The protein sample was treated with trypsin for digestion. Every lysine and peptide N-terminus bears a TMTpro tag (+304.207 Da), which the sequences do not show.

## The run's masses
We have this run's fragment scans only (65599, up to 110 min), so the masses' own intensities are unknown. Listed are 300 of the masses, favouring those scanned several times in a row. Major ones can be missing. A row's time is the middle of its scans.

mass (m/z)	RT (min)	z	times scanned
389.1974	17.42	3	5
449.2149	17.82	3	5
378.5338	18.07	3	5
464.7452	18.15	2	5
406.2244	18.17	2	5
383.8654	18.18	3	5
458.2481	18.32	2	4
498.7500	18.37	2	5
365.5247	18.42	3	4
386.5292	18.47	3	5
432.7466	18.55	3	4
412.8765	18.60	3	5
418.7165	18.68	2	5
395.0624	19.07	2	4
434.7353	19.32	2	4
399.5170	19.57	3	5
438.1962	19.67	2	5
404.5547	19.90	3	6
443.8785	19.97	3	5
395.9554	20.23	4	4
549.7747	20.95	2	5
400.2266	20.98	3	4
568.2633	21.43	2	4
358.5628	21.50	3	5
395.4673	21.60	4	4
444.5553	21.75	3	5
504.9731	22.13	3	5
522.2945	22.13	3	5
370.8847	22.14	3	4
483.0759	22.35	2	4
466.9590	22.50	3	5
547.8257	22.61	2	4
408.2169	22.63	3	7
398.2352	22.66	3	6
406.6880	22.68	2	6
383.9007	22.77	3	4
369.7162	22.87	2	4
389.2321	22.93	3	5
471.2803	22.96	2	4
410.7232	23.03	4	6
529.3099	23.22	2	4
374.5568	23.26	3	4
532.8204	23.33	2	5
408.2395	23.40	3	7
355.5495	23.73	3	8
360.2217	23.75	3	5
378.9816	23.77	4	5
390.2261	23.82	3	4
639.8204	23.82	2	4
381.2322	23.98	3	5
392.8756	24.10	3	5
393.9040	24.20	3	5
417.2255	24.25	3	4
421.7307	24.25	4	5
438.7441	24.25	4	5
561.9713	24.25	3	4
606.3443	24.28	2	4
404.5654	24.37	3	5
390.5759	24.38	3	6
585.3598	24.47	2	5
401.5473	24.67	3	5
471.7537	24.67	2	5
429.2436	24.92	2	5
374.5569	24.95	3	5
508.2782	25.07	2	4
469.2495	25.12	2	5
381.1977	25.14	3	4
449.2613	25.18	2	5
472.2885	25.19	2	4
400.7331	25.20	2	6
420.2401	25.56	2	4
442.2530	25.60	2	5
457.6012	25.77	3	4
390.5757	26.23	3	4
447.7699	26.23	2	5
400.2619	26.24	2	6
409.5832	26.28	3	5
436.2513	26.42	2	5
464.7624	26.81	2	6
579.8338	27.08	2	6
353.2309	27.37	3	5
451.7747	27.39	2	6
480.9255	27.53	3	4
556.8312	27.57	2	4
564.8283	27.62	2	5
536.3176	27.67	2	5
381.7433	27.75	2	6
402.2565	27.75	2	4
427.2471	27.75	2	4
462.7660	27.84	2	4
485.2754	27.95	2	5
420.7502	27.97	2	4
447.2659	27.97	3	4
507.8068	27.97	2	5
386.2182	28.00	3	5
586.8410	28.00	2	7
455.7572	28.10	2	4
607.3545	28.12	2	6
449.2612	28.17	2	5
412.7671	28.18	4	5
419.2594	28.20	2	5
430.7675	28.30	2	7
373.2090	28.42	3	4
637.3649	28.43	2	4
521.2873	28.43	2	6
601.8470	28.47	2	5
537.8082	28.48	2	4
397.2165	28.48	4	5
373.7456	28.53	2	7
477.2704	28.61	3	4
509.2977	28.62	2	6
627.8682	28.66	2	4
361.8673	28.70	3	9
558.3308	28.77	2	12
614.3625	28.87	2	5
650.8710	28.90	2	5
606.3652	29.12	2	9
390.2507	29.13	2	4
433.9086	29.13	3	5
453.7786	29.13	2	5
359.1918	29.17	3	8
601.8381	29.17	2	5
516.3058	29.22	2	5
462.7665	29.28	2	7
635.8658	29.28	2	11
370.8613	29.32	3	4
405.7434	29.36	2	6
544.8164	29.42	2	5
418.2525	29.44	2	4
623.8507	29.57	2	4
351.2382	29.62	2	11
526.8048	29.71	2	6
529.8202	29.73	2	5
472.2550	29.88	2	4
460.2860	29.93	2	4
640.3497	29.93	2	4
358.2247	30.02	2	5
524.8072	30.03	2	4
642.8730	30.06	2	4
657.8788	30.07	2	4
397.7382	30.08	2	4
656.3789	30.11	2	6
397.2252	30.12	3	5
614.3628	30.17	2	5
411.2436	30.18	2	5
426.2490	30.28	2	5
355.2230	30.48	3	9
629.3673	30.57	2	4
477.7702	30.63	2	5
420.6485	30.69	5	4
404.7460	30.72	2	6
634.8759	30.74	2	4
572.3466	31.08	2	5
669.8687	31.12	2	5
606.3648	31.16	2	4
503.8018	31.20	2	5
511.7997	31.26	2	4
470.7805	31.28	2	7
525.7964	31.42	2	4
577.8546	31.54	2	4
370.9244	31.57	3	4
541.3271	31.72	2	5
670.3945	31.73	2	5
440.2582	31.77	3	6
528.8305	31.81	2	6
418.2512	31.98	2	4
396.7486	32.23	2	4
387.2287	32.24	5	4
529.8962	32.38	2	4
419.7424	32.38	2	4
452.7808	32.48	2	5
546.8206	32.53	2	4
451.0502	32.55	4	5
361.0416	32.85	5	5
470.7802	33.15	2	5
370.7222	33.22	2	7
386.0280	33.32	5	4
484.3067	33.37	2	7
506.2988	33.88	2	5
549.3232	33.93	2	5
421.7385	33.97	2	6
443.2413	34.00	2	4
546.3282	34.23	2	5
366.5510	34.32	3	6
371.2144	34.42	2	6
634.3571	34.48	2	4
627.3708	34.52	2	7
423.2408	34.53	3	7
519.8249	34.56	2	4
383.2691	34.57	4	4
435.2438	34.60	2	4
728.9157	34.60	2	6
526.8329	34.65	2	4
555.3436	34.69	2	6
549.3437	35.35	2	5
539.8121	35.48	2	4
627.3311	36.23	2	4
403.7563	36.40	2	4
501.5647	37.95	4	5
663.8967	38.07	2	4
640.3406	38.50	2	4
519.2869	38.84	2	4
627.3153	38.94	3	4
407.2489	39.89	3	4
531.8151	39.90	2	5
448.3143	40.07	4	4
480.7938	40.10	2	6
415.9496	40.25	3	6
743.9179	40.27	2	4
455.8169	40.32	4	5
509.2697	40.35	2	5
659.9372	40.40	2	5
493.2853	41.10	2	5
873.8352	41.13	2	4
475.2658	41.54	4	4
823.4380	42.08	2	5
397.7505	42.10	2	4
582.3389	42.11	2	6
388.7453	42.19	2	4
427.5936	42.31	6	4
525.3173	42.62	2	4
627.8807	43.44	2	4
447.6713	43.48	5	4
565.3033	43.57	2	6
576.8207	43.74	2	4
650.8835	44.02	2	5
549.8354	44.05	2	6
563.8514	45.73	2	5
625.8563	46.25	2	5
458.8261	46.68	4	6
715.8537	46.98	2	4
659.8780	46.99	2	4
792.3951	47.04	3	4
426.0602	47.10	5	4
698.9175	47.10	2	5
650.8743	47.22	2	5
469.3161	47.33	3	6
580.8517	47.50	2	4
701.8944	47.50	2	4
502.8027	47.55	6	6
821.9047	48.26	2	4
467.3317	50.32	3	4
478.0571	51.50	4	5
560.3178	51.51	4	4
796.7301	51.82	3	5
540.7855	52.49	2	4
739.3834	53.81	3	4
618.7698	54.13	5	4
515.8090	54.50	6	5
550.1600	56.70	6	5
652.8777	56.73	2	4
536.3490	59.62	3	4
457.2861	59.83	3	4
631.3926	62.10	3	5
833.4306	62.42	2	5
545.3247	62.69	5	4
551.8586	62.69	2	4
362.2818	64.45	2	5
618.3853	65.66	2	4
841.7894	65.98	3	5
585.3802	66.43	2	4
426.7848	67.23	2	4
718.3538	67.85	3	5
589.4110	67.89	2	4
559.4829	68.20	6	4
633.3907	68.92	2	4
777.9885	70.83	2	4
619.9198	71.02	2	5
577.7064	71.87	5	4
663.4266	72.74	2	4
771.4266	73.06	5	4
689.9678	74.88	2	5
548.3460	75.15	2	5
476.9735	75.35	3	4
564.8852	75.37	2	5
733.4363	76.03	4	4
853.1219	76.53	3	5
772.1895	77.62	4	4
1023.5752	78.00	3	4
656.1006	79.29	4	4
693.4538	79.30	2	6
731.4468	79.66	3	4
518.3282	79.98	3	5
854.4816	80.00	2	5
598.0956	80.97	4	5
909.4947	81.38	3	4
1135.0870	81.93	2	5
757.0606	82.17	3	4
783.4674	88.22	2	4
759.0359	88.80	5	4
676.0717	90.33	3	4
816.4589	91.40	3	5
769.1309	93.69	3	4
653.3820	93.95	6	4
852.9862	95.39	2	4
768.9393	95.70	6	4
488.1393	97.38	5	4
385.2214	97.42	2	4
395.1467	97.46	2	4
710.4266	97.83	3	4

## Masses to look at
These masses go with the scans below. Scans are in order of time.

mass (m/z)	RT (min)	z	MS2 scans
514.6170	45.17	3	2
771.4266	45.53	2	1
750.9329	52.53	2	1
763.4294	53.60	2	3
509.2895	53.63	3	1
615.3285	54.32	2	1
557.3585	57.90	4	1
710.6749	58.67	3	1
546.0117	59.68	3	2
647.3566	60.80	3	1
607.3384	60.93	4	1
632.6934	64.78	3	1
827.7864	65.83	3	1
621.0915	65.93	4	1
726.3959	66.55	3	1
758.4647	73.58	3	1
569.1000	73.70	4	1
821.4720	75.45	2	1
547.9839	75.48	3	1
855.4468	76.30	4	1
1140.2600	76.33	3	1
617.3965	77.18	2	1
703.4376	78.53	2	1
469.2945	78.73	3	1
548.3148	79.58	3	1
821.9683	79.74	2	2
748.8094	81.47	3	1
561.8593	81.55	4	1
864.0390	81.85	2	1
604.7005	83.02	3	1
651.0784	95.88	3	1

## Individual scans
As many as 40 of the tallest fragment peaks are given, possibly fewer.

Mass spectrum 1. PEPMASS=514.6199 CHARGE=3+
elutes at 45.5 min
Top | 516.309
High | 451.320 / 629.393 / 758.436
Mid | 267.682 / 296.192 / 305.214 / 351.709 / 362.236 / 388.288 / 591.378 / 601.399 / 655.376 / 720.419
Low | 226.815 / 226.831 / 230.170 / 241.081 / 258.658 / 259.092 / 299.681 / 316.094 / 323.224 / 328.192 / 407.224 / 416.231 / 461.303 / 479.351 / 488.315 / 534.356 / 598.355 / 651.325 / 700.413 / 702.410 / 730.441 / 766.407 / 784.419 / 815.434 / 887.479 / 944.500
Identified fragments:
- y1, 451.32
- y2, 598.36
- y2²⁺, 299.68
- y3, 655.38
- y3²⁺, 328.19
- y4, 784.42
- b1, 362.24
- b3, 516.31
- b4, 629.39
- b5, 758.44
- b6, 887.48
- b7, 944.50
- y2-CH4SO, 534.36
- y2-CH4SO²⁺, 267.68
- y3-CH4SO, 591.38
- y3-CH4SO²⁺, 296.19
- y4-CH4SO, 720.42
- y4-H2O, 766.41
- a3, 488.32
- a4, 601.40
- a5, 730.44
- EE-H2O internal, 241.08
- EE internal, 259.09
- cleaved tag, 305.21
Sequence: GPGLEEGM[Oxidation]K, probability 99%

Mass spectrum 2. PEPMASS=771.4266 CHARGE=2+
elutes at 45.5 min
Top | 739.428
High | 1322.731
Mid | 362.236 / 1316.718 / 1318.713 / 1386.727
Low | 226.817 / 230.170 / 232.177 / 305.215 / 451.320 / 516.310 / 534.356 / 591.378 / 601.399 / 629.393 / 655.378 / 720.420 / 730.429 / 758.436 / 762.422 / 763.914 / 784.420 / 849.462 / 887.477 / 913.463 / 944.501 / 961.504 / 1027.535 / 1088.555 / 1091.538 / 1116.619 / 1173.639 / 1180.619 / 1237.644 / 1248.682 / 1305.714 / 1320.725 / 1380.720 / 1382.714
The same neutral mass as scan 1, in a different charge state and at about the same time. Shared peaks include that scan's b3, b4, b5, b6, b7, y1, y3 and y4.
Identified fragments:
- y1, 451.32
- y3, 655.38
- y4, 784.42
- y5, 913.46
- y8, 1180.62
- b1, 362.24
- b3, 516.31
- b4, 629.39
- b5, 758.44
- b6, 887.48
- b7, 944.50
- b8, 1091.54
- y2-CH4SO, 534.36
- y3-CH4SO, 591.38
- y4-CH4SO, 720.42
- y5-CH4SO, 849.46
- y8-CH4SO, 1116.62
- b8-CH4SO, 1027.54
- a4, 601.40
- precursor-CH4SO²⁺, 739.43
- precursor-H2O²⁺, 762.42
- cleaved tag, 305.22
Sequence: GPGLEEGM[Oxidation]K, probability 99%

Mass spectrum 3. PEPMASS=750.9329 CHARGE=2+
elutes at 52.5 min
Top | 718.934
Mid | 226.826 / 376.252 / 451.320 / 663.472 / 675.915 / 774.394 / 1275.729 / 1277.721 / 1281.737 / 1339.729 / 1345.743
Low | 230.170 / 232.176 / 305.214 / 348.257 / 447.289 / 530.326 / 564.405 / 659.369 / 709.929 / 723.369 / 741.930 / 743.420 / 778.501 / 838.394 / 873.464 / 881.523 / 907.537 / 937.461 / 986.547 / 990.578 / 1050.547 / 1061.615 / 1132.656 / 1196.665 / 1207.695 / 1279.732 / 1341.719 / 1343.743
Identified fragments:
- y1, 451.32
- y2, 564.41
- y3, 663.47
- y4, 778.50
- y5, 907.54
- b1, 376.25
- b2, 447.29
- b4, 723.37
- b5, 838.39
- b6, 937.46
- b7, 1050.55
- y6-CH4SO, 990.58
- y7-CH4SO, 1061.62
- b3-CH4SO, 530.33
- b4-CH4SO, 659.37
- b5-CH4SO, 774.39
- b6-CH4SO, 873.46
- b7-CH4SO, 986.55
- a1, 348.26
- precursor-CH4SO²⁺, 718.93
- precursor-H2O²⁺, 741.93
- cleaved tag, 305.21
Sequence: AAM[Oxidation]EDVLK, probability 99%

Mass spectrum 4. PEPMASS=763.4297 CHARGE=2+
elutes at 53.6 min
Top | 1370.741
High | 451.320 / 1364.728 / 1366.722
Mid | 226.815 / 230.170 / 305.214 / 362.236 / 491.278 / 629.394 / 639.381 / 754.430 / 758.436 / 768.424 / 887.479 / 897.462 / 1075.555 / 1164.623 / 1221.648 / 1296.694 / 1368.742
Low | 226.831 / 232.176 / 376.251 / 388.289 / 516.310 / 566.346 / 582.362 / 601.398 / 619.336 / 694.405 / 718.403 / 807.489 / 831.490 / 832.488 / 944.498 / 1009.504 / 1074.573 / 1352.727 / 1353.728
Against scan 1, the neutral mass is about 15.99 Da lighter. The peaks in common include scan 1's b1, b3, b4, b5, b6, b7 and y1. Shifted by that mass: that scan's y2 to 582.36, y3 to 639.38, y4 to 768.42.
Identified fragments:
- y1, 451.32
- y2, 582.36
- y3, 639.38
- y4, 768.42
- y5, 897.46
- y8, 1164.62
- b1, 362.24
- b3, 516.31
- b4, 629.39
- b5, 758.44
- b6, 887.48
- b7, 944.50
- a4, 601.40
- precursor-H2O²⁺, 754.43
- cleaved tag, 305.21
Sequence: GPGLEEGMK, probability 99%
Probably co-isolated: ADQVLQDK/2 at m/z 762.95, with b2 491.28, y2 566.35, b3 619.34, y3 694.41, b4 718.40, y4 807.49, b5 831.49, b7 1074.57

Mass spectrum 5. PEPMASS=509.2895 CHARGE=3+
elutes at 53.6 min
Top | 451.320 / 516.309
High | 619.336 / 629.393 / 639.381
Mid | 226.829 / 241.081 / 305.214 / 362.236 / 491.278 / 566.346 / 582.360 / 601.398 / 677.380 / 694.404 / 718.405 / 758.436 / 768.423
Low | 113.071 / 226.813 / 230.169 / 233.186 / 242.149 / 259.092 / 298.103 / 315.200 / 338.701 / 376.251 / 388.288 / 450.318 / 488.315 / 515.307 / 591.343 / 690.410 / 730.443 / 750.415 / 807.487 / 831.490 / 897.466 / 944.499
Same neutral mass as scan 4, in a different charge state and at about the same time. Recurring here: scan 4's b4, b5, b7, y1, y2, y3, y4 and y5.
Identified fragments:
- y1, 451.32
- y2, 582.36
- y3, 639.38
- y4, 768.42
- y5, 897.47
- b1, 362.24
- b3, 516.31
- b4, 629.39
- b5, 758.44
- b7, 944.50
- y4-H2O, 750.42
- a3, 488.32
- a4, 601.40
- a5, 730.44
- EE-H2O internal, 241.08
- EE internal, 259.09
- cleaved tag, 305.21
Sequence: GPGLEEGMK, probability 99%

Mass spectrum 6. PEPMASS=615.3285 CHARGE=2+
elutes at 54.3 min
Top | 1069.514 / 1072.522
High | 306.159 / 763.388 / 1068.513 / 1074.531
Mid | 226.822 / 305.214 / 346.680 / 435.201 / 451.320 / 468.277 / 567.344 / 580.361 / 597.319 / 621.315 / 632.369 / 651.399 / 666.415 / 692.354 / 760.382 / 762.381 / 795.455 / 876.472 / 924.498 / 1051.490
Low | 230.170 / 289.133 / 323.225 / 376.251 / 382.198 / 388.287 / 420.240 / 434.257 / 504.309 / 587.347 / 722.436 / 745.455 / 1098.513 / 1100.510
Identified fragments:
- y2, 306.16
- y3, 435.20
- y6, 762.38
- b1, 468.28
- b2, 567.34
- b3, 666.42
- b4, 795.46
- b5, 924.50
- y2-NH3, 289.13
- cleaved tag, 305.21
Sequence: YVVEEMR, probability 98%
Probably co-isolated: DSNAAIMNAAEK/3 at m/z 615.00, with y1 451.32, y2 580.36, b3 621.32, y3 651.40, b4 692.35, y4 722.44, b5 763.39, b6 876.47

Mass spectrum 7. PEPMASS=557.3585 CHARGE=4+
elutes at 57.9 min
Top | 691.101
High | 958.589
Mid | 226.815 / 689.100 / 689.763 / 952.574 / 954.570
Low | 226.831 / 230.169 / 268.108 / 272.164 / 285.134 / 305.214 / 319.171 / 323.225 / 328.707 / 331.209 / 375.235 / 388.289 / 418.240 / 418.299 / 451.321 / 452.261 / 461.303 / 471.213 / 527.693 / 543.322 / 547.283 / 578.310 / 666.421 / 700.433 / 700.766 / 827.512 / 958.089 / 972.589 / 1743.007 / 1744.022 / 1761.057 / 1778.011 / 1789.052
Identified fragments:
- y3, 319.17
- y4, 418.24
- y5, 547.28
- b1, 418.30
- b7³⁺, 527.69
- cleaved tag, 305.21
Sequence: LGAKGIKVEVSGR, probability 85%

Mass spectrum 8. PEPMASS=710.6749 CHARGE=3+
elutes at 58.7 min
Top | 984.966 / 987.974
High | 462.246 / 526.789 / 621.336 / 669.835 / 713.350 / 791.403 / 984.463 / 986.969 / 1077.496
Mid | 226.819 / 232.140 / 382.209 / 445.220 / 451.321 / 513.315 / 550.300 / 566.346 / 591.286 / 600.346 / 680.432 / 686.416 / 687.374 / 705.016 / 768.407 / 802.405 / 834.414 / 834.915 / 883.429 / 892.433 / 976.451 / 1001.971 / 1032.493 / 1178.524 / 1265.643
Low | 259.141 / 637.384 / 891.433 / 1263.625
Identified fragments:
- y2, 232.14
- y5, 513.32
- y6, 600.35
- y7, 687.37
- y8, 802.41
- y10, 1032.49
- b2, 550.30
- b3, 621.34
- b4, 768.41
- b5, 883.43
Sequence: MNAFDSQTEDSSPAIGR, probability 99%

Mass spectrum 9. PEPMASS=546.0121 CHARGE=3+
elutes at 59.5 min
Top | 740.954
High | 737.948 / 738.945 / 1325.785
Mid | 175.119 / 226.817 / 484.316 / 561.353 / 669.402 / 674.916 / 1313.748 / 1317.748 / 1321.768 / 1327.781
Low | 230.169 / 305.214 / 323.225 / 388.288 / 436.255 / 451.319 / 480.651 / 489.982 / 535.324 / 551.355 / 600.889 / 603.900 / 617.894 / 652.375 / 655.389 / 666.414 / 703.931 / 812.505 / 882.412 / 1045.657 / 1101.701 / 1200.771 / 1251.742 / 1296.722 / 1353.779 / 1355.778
Identified fragments:
- y1, 175.12
- y6, 669.40
- y7, 1101.70
- y7²⁺, 551.36
- y8, 1200.77
- y8²⁺, 600.89
- b1, 436.26
- b2, 535.32
- b3²⁺, 484.32
- b5²⁺, 561.35
- b6²⁺, 617.89
- b7²⁺, 674.92
- y6-NH3, 652.38
- cleaved tag, 305.21
Sequence: MVKPGINLR, probability 99%

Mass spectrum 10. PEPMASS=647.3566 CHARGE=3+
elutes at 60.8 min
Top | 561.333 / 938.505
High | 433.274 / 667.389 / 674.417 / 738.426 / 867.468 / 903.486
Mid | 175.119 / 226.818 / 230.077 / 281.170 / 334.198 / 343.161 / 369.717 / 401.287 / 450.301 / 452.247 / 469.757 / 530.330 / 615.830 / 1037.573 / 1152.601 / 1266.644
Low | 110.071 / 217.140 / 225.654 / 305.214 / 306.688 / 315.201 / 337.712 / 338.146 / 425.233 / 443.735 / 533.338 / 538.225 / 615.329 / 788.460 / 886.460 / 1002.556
Identified fragments:
- y1, 175.12
- y3, 401.29
- y4, 530.33
- y5, 667.39
- y5²⁺, 334.20
- y6, 738.43
- y6²⁺, 369.72
- y7, 867.47
- y8, 938.51
- y8²⁺, 469.76
- y9, 1037.57
- y10, 1152.60
- y11, 1266.64
- b1, 433.27
- b2, 561.33
- b3, 674.42
- b4, 788.46
- b5, 903.49
- b6, 1002.56
- y7-H2O²⁺, 425.23
- b5-NH3, 886.46
- a2, 533.34
- ND internal, 230.08
- EAH internal, 338.15
- LND internal, 343.16
- imm H, 110.07
- cleaved tag, 305.21
Sequence: QQLNDVAEAHELLR, probability 99%

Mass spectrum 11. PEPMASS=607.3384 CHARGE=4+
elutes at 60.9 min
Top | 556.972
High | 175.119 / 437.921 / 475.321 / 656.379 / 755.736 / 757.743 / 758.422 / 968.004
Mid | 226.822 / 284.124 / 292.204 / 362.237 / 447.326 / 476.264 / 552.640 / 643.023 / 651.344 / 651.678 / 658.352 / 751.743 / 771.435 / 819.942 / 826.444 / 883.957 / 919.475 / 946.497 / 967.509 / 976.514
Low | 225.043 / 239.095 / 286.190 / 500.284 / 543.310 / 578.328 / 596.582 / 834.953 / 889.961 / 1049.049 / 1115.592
Identified fragments:
- y1, 175.12
- y4, 500.28
- y6, 658.35
- y7, 771.44
- y10²⁺, 578.33
- y11²⁺, 656.38
- y11³⁺, 437.92
- y12³⁺, 476.26
- y14²⁺, 834.95
- y14³⁺, 556.97
- y17²⁺, 976.51
- y17³⁺, 651.34
- b1, 362.24
- b2, 475.32
- b8, 1115.59
- b12³⁺, 552.64
- b15³⁺, 643.02
- y14-NH3²⁺, 826.44
- y15-NH3²⁺, 883.96
- y16-NH3²⁺, 919.48
- y17-H2O²⁺, 967.51
- y17-NH3²⁺, 968.00
- b12-NH3²⁺, 819.94
- a2, 447.33
- PAD internal, 284.12
- y17³⁺ isotope, 651.68
Sequence: GIPADLEDRRVEITGPVER, probability 99%

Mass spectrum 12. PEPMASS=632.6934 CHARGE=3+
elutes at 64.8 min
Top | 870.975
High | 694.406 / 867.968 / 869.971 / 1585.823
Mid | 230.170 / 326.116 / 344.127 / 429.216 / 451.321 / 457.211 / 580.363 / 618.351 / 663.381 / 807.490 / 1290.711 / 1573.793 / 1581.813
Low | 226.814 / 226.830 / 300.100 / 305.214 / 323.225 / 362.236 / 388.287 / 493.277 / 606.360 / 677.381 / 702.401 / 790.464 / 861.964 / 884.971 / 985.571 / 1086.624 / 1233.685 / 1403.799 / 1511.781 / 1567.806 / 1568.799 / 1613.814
Identified fragments:
- y6, 985.57
- y7, 1086.62
- y8, 1233.69
- y9, 1290.71
- y10, 1403.80
- y10²⁺, 702.40
- b1, 362.24
- b2, 493.28
- b3, 606.36
- b4, 663.38
- cleaved tag, 305.21
Sequence: GMLGFTGTYKGR, probability 90%

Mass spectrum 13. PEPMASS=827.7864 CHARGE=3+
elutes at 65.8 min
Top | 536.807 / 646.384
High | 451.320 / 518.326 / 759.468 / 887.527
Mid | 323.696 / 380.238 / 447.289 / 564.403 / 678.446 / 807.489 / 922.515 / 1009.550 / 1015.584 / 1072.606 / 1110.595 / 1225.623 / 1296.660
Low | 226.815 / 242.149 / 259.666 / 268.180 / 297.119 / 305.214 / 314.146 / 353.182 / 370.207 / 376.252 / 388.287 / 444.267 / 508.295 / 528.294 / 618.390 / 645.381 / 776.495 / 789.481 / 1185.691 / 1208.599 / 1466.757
Identified fragments:
- y1, 451.32
- y2, 564.40
- y3, 678.45
- y4, 807.49
- y5, 922.52
- y6, 1009.55
- y7, 1110.60
- y8, 1225.62
- y9, 1296.66
- y11, 1466.76
- b1, 376.25
- b2, 447.29
- b3, 518.33
- b4, 646.38
- b5, 759.47
- b6, 887.53
- b7, 1015.58
- b8, 1072.61
- b9, 1185.69
- y4-H2O, 789.48
- y8-NH3, 1208.60
- a4, 618.39
- QL internal, 242.15
- QQG internal, 314.15
- QLQ internal, 370.21
- cleaved tag, 305.21
Sequence: AAAQLQQGLADTSDENLK, probability 99%

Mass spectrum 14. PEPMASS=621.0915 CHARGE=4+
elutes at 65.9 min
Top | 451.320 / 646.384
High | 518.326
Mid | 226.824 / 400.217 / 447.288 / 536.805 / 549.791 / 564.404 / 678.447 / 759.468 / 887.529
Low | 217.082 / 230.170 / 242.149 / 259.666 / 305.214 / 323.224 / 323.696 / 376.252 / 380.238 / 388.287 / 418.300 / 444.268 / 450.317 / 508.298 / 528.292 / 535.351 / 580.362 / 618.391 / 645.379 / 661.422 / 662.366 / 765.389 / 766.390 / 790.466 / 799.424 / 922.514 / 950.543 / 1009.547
The same neutral mass as scan 13, at another charge and at about the same time. Shared peaks include scan 13's b4, b5, b6, y1, y2, y3, y5 and y6.
Identified fragments:
- y1, 451.32
- y2, 564.40
- y3, 678.45
- y5, 922.51
- y6, 1009.55
- b1, 376.25
- b2, 447.29
- b3, 518.33
- b4, 646.38
- b5, 759.47
- b6, 887.53
- y3-NH3, 661.42
- y4-NH3, 790.47
- a4, 618.39
- DT internal, 217.08
- QL internal, 242.15
- cleaved tag, 305.21
Sequence: AAAQLQQGLADTSDENLK, probability 99%

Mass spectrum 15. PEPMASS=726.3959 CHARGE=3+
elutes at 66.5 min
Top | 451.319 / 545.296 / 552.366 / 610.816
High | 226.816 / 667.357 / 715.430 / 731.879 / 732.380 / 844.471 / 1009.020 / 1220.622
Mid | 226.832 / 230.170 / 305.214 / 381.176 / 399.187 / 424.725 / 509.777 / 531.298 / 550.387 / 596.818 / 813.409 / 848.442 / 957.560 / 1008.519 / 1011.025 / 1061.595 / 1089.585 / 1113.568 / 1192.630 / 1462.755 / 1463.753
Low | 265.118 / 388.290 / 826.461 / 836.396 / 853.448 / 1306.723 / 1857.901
Identified fragments:
- y1, 451.32
- y2, 552.37
- y3, 715.43
- y4, 844.47
- y5, 957.56
- b4, 848.44
- b4²⁺, 424.73
- b6²⁺, 509.78
- b7, 1089.59
- b7²⁺, 545.30
- b8, 1220.62
- b8²⁺, 610.82
- b9²⁺, 667.36
- b10, 1462.76
- b10²⁺, 731.88
- b11²⁺, 813.41
- y4-H2O, 826.46
- a7, 1061.60
- a8, 1192.63
- YT internal, 265.12
- cleaved tag, 305.21
- b10²⁺ isotope, 732.38
- b10 isotope, 1463.75
Sequence: REEEIGAMIEYTK, probability 99%

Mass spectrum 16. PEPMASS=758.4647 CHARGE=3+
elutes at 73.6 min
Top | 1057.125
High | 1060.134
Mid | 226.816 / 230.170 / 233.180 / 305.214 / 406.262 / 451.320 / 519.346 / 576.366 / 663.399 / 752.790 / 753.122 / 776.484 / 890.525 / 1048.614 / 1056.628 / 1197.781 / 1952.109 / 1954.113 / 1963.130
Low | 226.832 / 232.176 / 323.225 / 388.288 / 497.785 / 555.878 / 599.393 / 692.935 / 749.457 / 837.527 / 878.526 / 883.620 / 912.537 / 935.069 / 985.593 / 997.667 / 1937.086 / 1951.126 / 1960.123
Identified fragments:
- y1, 451.32
- y2, 883.62
- y3, 997.67
- y4²⁺, 555.88
- y5, 1197.78
- y5²⁺, 599.39
- y7²⁺, 749.46
- b1, 406.26
- b2, 519.35
- b3, 576.37
- b4, 663.40
- b5, 776.48
- b6, 890.53
- precursor-NH3³⁺, 752.79
- cleaved tag, 305.21
- precursor-NH3³⁺ isotope, 753.12
Sequence: TLGSINWSLNKK, probability 99%

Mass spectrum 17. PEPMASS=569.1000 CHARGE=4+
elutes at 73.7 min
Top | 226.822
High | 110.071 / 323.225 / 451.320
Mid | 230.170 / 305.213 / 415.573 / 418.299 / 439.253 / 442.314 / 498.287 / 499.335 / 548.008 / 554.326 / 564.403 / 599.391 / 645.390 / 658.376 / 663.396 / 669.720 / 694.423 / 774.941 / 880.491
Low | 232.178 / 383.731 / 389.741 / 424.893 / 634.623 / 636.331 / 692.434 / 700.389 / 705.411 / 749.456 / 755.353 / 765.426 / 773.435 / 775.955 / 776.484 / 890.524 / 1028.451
The same neutral mass as scan 16, in a different charge state and at about the same time. The peaks in common include scan 16's b4, b5, b6, y1, y5²⁺ and y7²⁺.
Identified fragments:
- y1, 451.32
- y2²⁺, 442.31
- y3²⁺, 499.34
- y5²⁺, 599.39
- y6²⁺, 692.43
- y7²⁺, 749.46
- b4, 663.40
- b5, 776.48
- b6, 890.52
- b4-H2O, 645.39
- cleaved tag, 305.21
Sequence: TLGSINWSLNKK, probability 98%

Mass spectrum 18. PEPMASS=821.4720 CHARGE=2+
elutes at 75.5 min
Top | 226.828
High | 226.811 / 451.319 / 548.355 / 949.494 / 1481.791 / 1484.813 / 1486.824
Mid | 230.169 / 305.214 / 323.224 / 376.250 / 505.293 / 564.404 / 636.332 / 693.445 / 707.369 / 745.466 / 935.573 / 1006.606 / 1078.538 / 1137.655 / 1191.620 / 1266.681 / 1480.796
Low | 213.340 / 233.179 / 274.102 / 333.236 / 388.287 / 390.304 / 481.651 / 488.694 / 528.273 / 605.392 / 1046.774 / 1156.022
Identified fragments:
- y1, 451.32
- y2, 564.40
- y3, 693.45
- y5, 935.57
- y6, 1006.61
- y7, 1137.66
- y8, 1266.68
- b1, 376.25
- b2, 505.29
- b3, 636.33
- b4, 707.37
- b6, 949.49
- b7, 1078.54
- b8, 1191.62
- cleaved tag, 305.21
Sequence: AEMALEELK, probability 99%

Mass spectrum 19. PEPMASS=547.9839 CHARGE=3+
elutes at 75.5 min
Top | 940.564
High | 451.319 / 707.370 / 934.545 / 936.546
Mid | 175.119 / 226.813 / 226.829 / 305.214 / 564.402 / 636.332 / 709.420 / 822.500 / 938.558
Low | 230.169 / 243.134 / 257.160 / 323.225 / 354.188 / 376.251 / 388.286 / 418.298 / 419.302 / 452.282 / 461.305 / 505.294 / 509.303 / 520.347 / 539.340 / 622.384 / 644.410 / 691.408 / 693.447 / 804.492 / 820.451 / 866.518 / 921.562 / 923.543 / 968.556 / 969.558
The same neutral mass as scan 18, at another charge and at about the same time. Recurring here: scan 18's b1, b2, b3, b4, y1, y2 and y3.
Identified fragments:
- y1, 451.32
- y2, 564.40
- y3, 693.45
- y4, 822.50
- b1, 376.25
- b2, 505.29
- b3, 636.33
- b4, 707.37
- b5, 820.45
- cleaved tag, 305.21
Sequence: AEMALEELK, probability 99%

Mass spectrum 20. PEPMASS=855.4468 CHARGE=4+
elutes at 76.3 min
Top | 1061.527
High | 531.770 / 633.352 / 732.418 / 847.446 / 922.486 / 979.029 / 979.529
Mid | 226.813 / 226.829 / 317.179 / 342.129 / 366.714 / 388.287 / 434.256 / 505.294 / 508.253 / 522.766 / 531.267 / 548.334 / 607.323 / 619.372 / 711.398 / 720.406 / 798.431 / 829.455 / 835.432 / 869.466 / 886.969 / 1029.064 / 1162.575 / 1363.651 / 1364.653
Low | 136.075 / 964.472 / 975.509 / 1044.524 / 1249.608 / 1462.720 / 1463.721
Identified fragments:
- y4, 508.25
- y5, 607.32
- y6, 720.41
- y7, 835.43
- y8, 964.47
- y9, 1061.53
- y9²⁺, 531.27
- y10, 1162.58
- y11, 1249.61
- y12, 1363.65
- y13, 1462.72
- b1, 434.26
- b2, 505.29
- b3, 633.35
- b4, 732.42
- b5, 847.45
- b6, 975.51
- b9²⁺, 829.46
- b10²⁺, 886.97
- b11²⁺, 922.49
- b12²⁺, 979.03
- b7-H2O, 1044.52
- PED internal, 342.13
- KD internal, 548.33
- KDA internal, 619.37
- YKD internal, 711.40
- SYKD internal, 798.43
- imm Y, 136.08
- b12²⁺ isotope, 979.53
- y12 isotope, 1364.65
- y13 isotope, 1463.72
Sequence: EAQVDQSYKDAIVNSTPEDIVMTTR, probability 99%

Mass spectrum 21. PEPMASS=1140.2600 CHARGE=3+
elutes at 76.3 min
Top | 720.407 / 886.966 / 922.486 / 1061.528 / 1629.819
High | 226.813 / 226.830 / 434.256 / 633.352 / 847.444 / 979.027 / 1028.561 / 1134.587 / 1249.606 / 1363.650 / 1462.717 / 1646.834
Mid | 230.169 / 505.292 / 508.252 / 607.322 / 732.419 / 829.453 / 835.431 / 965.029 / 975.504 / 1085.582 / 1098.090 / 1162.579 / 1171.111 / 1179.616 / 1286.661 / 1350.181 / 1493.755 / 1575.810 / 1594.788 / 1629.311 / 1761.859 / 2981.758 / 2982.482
Same neutral mass as scan 20, at another charge and at about the same time. The peaks in common include scan 20's y5, y6, y7, y9, y10, y11, y12 and y13.
Identified fragments:
- y4, 508.25
- y5, 607.32
- y6, 720.41
- y7, 835.43
- y9, 1061.53
- y10, 1162.58
- y11, 1249.61
- y12, 1363.65
- y13, 1462.72
- y14, 1575.81
- y15, 1646.83
- y16, 1761.86
- y20²⁺, 1286.66
- b1, 434.26
- b2, 505.29
- b3, 633.35
- b4, 732.42
- b5, 847.44
- b6, 975.50
- b9²⁺, 829.45
- b10²⁺, 886.97
- b11²⁺, 922.49
- b12²⁺, 979.03
- b13²⁺, 1028.56
- b14²⁺, 1085.58
- b16²⁺, 1179.62
- b19²⁺, 1350.18
- y15-NH3, 1629.82
- b16-NH3²⁺, 1171.11
- precursor-NH3³⁺, 1134.59
Sequence: EAQVDQSYKDAIVNSTPEDIVMTTR, probability 99%

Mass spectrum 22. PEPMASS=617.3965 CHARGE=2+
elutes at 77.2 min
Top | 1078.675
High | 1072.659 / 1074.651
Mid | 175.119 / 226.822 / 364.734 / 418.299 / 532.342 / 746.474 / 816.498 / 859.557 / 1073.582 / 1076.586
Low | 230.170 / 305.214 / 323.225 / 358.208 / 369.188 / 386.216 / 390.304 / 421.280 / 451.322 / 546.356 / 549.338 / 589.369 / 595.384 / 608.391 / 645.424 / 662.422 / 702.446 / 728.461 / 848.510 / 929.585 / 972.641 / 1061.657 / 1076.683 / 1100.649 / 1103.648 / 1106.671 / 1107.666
Identified fragments:
- y1, 175.12
- y5, 589.37
- y6, 702.45
- y7, 816.50
- b1, 418.30
- b2, 532.34
- b3, 645.42
- b4, 746.47
- b5, 859.56
- b6, 972.64
- y3-NH3, 358.21
- b4-H2O, 728.46
- a1, 390.30
- precursor-H2O²⁺, 608.39
- cleaved tag, 305.21
Sequence: LNITLLSR, probability 99%

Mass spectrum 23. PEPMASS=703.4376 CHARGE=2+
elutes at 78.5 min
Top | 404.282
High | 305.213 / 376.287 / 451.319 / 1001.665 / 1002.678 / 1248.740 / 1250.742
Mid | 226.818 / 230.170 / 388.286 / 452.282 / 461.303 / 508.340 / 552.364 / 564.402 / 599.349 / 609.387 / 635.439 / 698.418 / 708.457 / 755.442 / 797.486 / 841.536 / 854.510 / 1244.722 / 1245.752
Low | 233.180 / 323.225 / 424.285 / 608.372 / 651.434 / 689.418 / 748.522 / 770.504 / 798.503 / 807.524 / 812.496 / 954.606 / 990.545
Identified fragments:
- y1, 451.32
- y2, 508.34
- y3, 609.39
- y4, 708.46
- y5, 807.52
- b1, 452.28
- b2, 599.35
- b3, 698.42
- b4, 797.49
- a1, 424.29
- cleaved tag, 305.21
Sequence: FFVVTGK, probability 99%
Probably co-isolated: VPGVLALK/2 at m/z 702.97, with y2 564.40, y3 635.44, y4 748.52, b5 770.50, y7 1001.67

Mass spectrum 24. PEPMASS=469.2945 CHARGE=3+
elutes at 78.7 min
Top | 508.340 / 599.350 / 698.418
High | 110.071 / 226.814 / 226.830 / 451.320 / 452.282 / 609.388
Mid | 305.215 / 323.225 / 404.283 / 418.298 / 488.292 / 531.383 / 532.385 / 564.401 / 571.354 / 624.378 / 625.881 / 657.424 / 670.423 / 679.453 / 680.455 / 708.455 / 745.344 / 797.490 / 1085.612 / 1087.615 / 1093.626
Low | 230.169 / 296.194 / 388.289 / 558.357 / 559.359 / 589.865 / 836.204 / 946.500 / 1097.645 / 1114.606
The same neutral mass as scan 23, in a different charge state and at about the same time. Shared peaks include that scan's b1, b2, b3, b4, y1, y2, y3 and y4.
Identified fragments:
- y1, 451.32
- y2, 508.34
- y3, 609.39
- y4, 708.46
- b1, 452.28
- b2, 599.35
- b3, 698.42
- b4, 797.49
- y3-H2O²⁺, 296.19
- a2, 571.35
- a3, 670.42
- cleaved tag, 305.22
Sequence: FFVVTGK, probability 99%

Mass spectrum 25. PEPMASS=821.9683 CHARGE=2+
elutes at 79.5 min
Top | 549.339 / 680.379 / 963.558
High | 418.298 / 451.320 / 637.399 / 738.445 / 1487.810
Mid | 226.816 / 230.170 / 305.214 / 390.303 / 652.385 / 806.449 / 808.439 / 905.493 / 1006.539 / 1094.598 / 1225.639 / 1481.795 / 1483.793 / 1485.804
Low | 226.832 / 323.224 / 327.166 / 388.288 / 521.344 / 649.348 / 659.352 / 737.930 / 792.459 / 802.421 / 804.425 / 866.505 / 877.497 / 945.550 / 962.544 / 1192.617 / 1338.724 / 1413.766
Identified fragments:
- y1, 451.32
- y2, 637.40
- y3, 738.45
- y4, 866.51
- y5, 963.56
- y6, 1094.60
- y7, 1225.64
- b1, 418.30
- b2, 549.34
- b3, 680.38
- b5, 905.49
- b6, 1006.54
- b7, 1192.62
- y5-H2O, 945.55
- a1, 390.30
- a2, 521.34
- a3, 652.39
- a5, 877.50
- PQT internal, 327.17
- cleaved tag, 305.21
Sequence: IMMPQTWK, probability 99%

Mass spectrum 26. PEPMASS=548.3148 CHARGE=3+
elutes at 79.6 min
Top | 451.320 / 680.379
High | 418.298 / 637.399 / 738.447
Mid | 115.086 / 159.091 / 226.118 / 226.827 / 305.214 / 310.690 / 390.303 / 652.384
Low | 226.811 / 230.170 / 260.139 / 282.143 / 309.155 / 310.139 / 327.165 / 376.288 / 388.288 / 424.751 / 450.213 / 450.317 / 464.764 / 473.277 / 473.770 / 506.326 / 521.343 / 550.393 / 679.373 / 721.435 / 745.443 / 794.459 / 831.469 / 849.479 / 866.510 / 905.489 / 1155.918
Same neutral mass as scan 25, at another charge and at about the same time. Shared peaks include that scan's b1, b3, b5, y1, y2, y3 and y4.
Identified fragments:
- y1, 451.32
- y2, 637.40
- y3, 738.45
- y4, 866.51
- b1, 418.30
- b3, 680.38
- b5, 905.49
- y2-NH3²⁺, 310.69
- y4-NH3, 849.48
- y4-H2O²⁺, 424.75
- y5-H2O²⁺, 473.28
- y5-NH3²⁺, 473.77
- a1, 390.30
- a2, 521.34
- a3, 652.38
- PQ internal, 226.12
- PQT-H2O internal, 309.16
- PQT internal, 327.17
- imm W, 159.09
- cleaved tag, 305.21
Sequence: IMMPQTWK, probability 99%

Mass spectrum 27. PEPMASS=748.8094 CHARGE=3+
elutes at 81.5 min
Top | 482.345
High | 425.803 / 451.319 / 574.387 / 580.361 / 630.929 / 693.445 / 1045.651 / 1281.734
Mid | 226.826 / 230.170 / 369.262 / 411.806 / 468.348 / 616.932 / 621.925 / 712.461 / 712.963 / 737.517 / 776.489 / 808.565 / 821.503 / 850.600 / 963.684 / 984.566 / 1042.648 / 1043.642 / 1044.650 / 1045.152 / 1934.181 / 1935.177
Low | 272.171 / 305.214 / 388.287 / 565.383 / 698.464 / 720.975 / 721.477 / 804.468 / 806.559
Identified fragments:
- y1, 451.32
- y2, 580.36
- y3, 693.45
- y4, 821.50
- y5, 984.57
- y8, 1281.73
- b1, 737.52
- b1²⁺, 369.26
- b2, 850.60
- b2²⁺, 425.80
- b3, 963.68
- b3²⁺, 482.35
- b5²⁺, 574.39
- b6²⁺, 630.93
- b7²⁺, 712.46
- b8²⁺, 776.49
- b5-H2O²⁺, 565.38
- b6-H2O²⁺, 621.93
- cleaved tag, 305.21
- b7²⁺ isotope, 712.96
Sequence: KLLPSLYQLEK, probability 99%

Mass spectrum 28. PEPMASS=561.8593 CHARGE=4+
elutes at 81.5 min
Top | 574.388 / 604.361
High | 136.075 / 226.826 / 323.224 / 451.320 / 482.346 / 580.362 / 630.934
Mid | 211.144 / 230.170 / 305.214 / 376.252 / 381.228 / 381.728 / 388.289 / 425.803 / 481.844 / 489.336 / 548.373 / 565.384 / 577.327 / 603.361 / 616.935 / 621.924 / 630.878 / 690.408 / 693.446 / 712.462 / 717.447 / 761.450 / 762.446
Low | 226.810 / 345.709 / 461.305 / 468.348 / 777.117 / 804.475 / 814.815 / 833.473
Same neutral mass as scan 27, at another charge and at about the same time. Recurring here: that scan's b2²⁺, b3²⁺, b5²⁺, b6²⁺, b7²⁺, y1, y2 and y3.
Identified fragments:
- y1, 451.32
- y2, 580.36
- y3, 693.45
- b2²⁺, 425.80
- b3²⁺, 482.35
- b5²⁺, 574.39
- b6²⁺, 630.93
- b7²⁺, 712.46
- y4-NH3, 804.48
- b5-H2O²⁺, 565.38
- b6-H2O²⁺, 621.92
- LP internal, 211.14
- imm Y, 136.08
- cleaved tag, 305.21
Sequence: KLLPSLYQLEK, probability 99%

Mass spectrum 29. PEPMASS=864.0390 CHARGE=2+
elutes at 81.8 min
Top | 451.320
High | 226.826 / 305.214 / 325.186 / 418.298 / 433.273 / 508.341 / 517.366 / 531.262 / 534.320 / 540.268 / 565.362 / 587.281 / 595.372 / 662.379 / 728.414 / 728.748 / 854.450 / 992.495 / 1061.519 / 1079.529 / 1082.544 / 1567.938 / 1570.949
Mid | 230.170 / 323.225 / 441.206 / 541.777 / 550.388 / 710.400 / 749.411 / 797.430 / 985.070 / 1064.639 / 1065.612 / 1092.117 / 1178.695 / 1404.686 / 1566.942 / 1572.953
Identified fragments:
- y1, 451.32
- y2, 550.39
- b1, 418.30
- b2, 517.37
- cleaved tag, 305.21
Sequence: LVFSGANALVK, probability 90%
Probably co-isolated: QTQSDQSIETLPTGGQSTAIDSTPLNFDPMGSDSGK/5 at m/z 864.63, with y2 508.34, b2 534.32, y3 595.37, b3 662.38, y4 710.40, b4 749.41, y5 797.43, y6 854.45, b6 992.50, b7 1079.53, y8 1082.54

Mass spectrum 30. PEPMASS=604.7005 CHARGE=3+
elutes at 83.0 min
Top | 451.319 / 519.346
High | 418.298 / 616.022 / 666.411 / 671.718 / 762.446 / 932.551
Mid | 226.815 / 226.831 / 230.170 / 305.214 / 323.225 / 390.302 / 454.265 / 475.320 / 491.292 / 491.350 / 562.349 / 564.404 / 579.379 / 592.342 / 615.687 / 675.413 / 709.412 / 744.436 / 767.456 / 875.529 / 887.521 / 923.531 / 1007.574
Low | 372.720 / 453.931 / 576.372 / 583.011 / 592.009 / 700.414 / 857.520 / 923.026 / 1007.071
Identified fragments:
- y1, 451.32
- y2, 579.38
- y3, 666.41
- y4, 767.46
- b1, 491.29
- b3, 675.41
- b4, 762.45
- b5, 875.53
- b6, 932.55
- y2-NH3, 562.35
- b4-H2O, 744.44
- b5-H2O, 857.52
- cleaved tag, 305.21
Sequence: WIASLGITSQK, probability 99%

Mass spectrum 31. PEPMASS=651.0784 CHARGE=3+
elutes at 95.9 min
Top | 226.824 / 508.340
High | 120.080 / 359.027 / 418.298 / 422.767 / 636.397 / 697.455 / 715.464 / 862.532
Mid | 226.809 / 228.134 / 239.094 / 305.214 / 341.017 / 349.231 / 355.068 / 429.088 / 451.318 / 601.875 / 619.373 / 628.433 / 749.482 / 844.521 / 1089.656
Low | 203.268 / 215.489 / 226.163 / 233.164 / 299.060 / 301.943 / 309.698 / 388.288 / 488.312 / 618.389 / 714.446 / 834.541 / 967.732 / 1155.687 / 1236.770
Identified fragments:
- y1, 451.32
- y1²⁺, 226.16
- y2, 508.34
- y3, 636.40
- y4, 749.48
- y8, 1236.77
- b1, 418.30
- b3, 628.43
- b4, 715.46
- b5, 862.53
- b7, 1089.66
- y3-H2O, 618.39
- y3-NH3, 619.37
- b4-H2O, 697.46
- b5-H2O, 844.52
- a5, 834.54
- LN internal, 228.13
- imm F, 120.08
- cleaved tag, 305.21
Sequence: LPLSFLNLIQGK, probability 99%

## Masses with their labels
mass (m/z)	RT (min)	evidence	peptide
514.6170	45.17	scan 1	GPGLEEGM[Oxidation]K
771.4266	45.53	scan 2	GPGLEEGM[Oxidation]K
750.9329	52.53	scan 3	AAM[Oxidation]EDVLK
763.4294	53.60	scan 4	GPGLEEGMK
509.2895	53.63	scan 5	GPGLEEGMK
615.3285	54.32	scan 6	YVVEEMR
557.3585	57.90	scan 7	LGAKGIKVEVSGR
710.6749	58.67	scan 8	MNAFDSQTEDSSPAIGR
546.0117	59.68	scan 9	MVKPGINLR
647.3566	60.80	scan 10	QQLNDVAEAHELLR
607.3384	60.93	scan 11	GIPADLEDRRVEITGPVER
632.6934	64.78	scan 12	GMLGFTGTYKGR
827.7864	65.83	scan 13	AAAQLQQGLADTSDENLK
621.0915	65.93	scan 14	AAAQLQQGLADTSDENLK
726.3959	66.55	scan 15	REEEIGAMIEYTK
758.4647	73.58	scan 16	TLGSINWSLNKK
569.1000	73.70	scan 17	TLGSINWSLNKK
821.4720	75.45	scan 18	AEMALEELK
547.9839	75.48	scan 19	AEMALEELK
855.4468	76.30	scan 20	EAQVDQSYKDAIVNSTPEDIVMTTR
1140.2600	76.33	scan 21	EAQVDQSYKDAIVNSTPEDIVMTTR
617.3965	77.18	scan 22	LNITLLSR
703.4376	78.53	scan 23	FFVVTGK
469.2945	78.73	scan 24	FFVVTGK
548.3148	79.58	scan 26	IMMPQTWK
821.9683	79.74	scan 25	IMMPQTWK
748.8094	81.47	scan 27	KLLPSLYQLEK
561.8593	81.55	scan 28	KLLPSLYQLEK
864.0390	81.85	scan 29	LVFSGANALVK
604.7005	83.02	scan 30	WIASLGITSQK
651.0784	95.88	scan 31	LPLSFLNLIQGK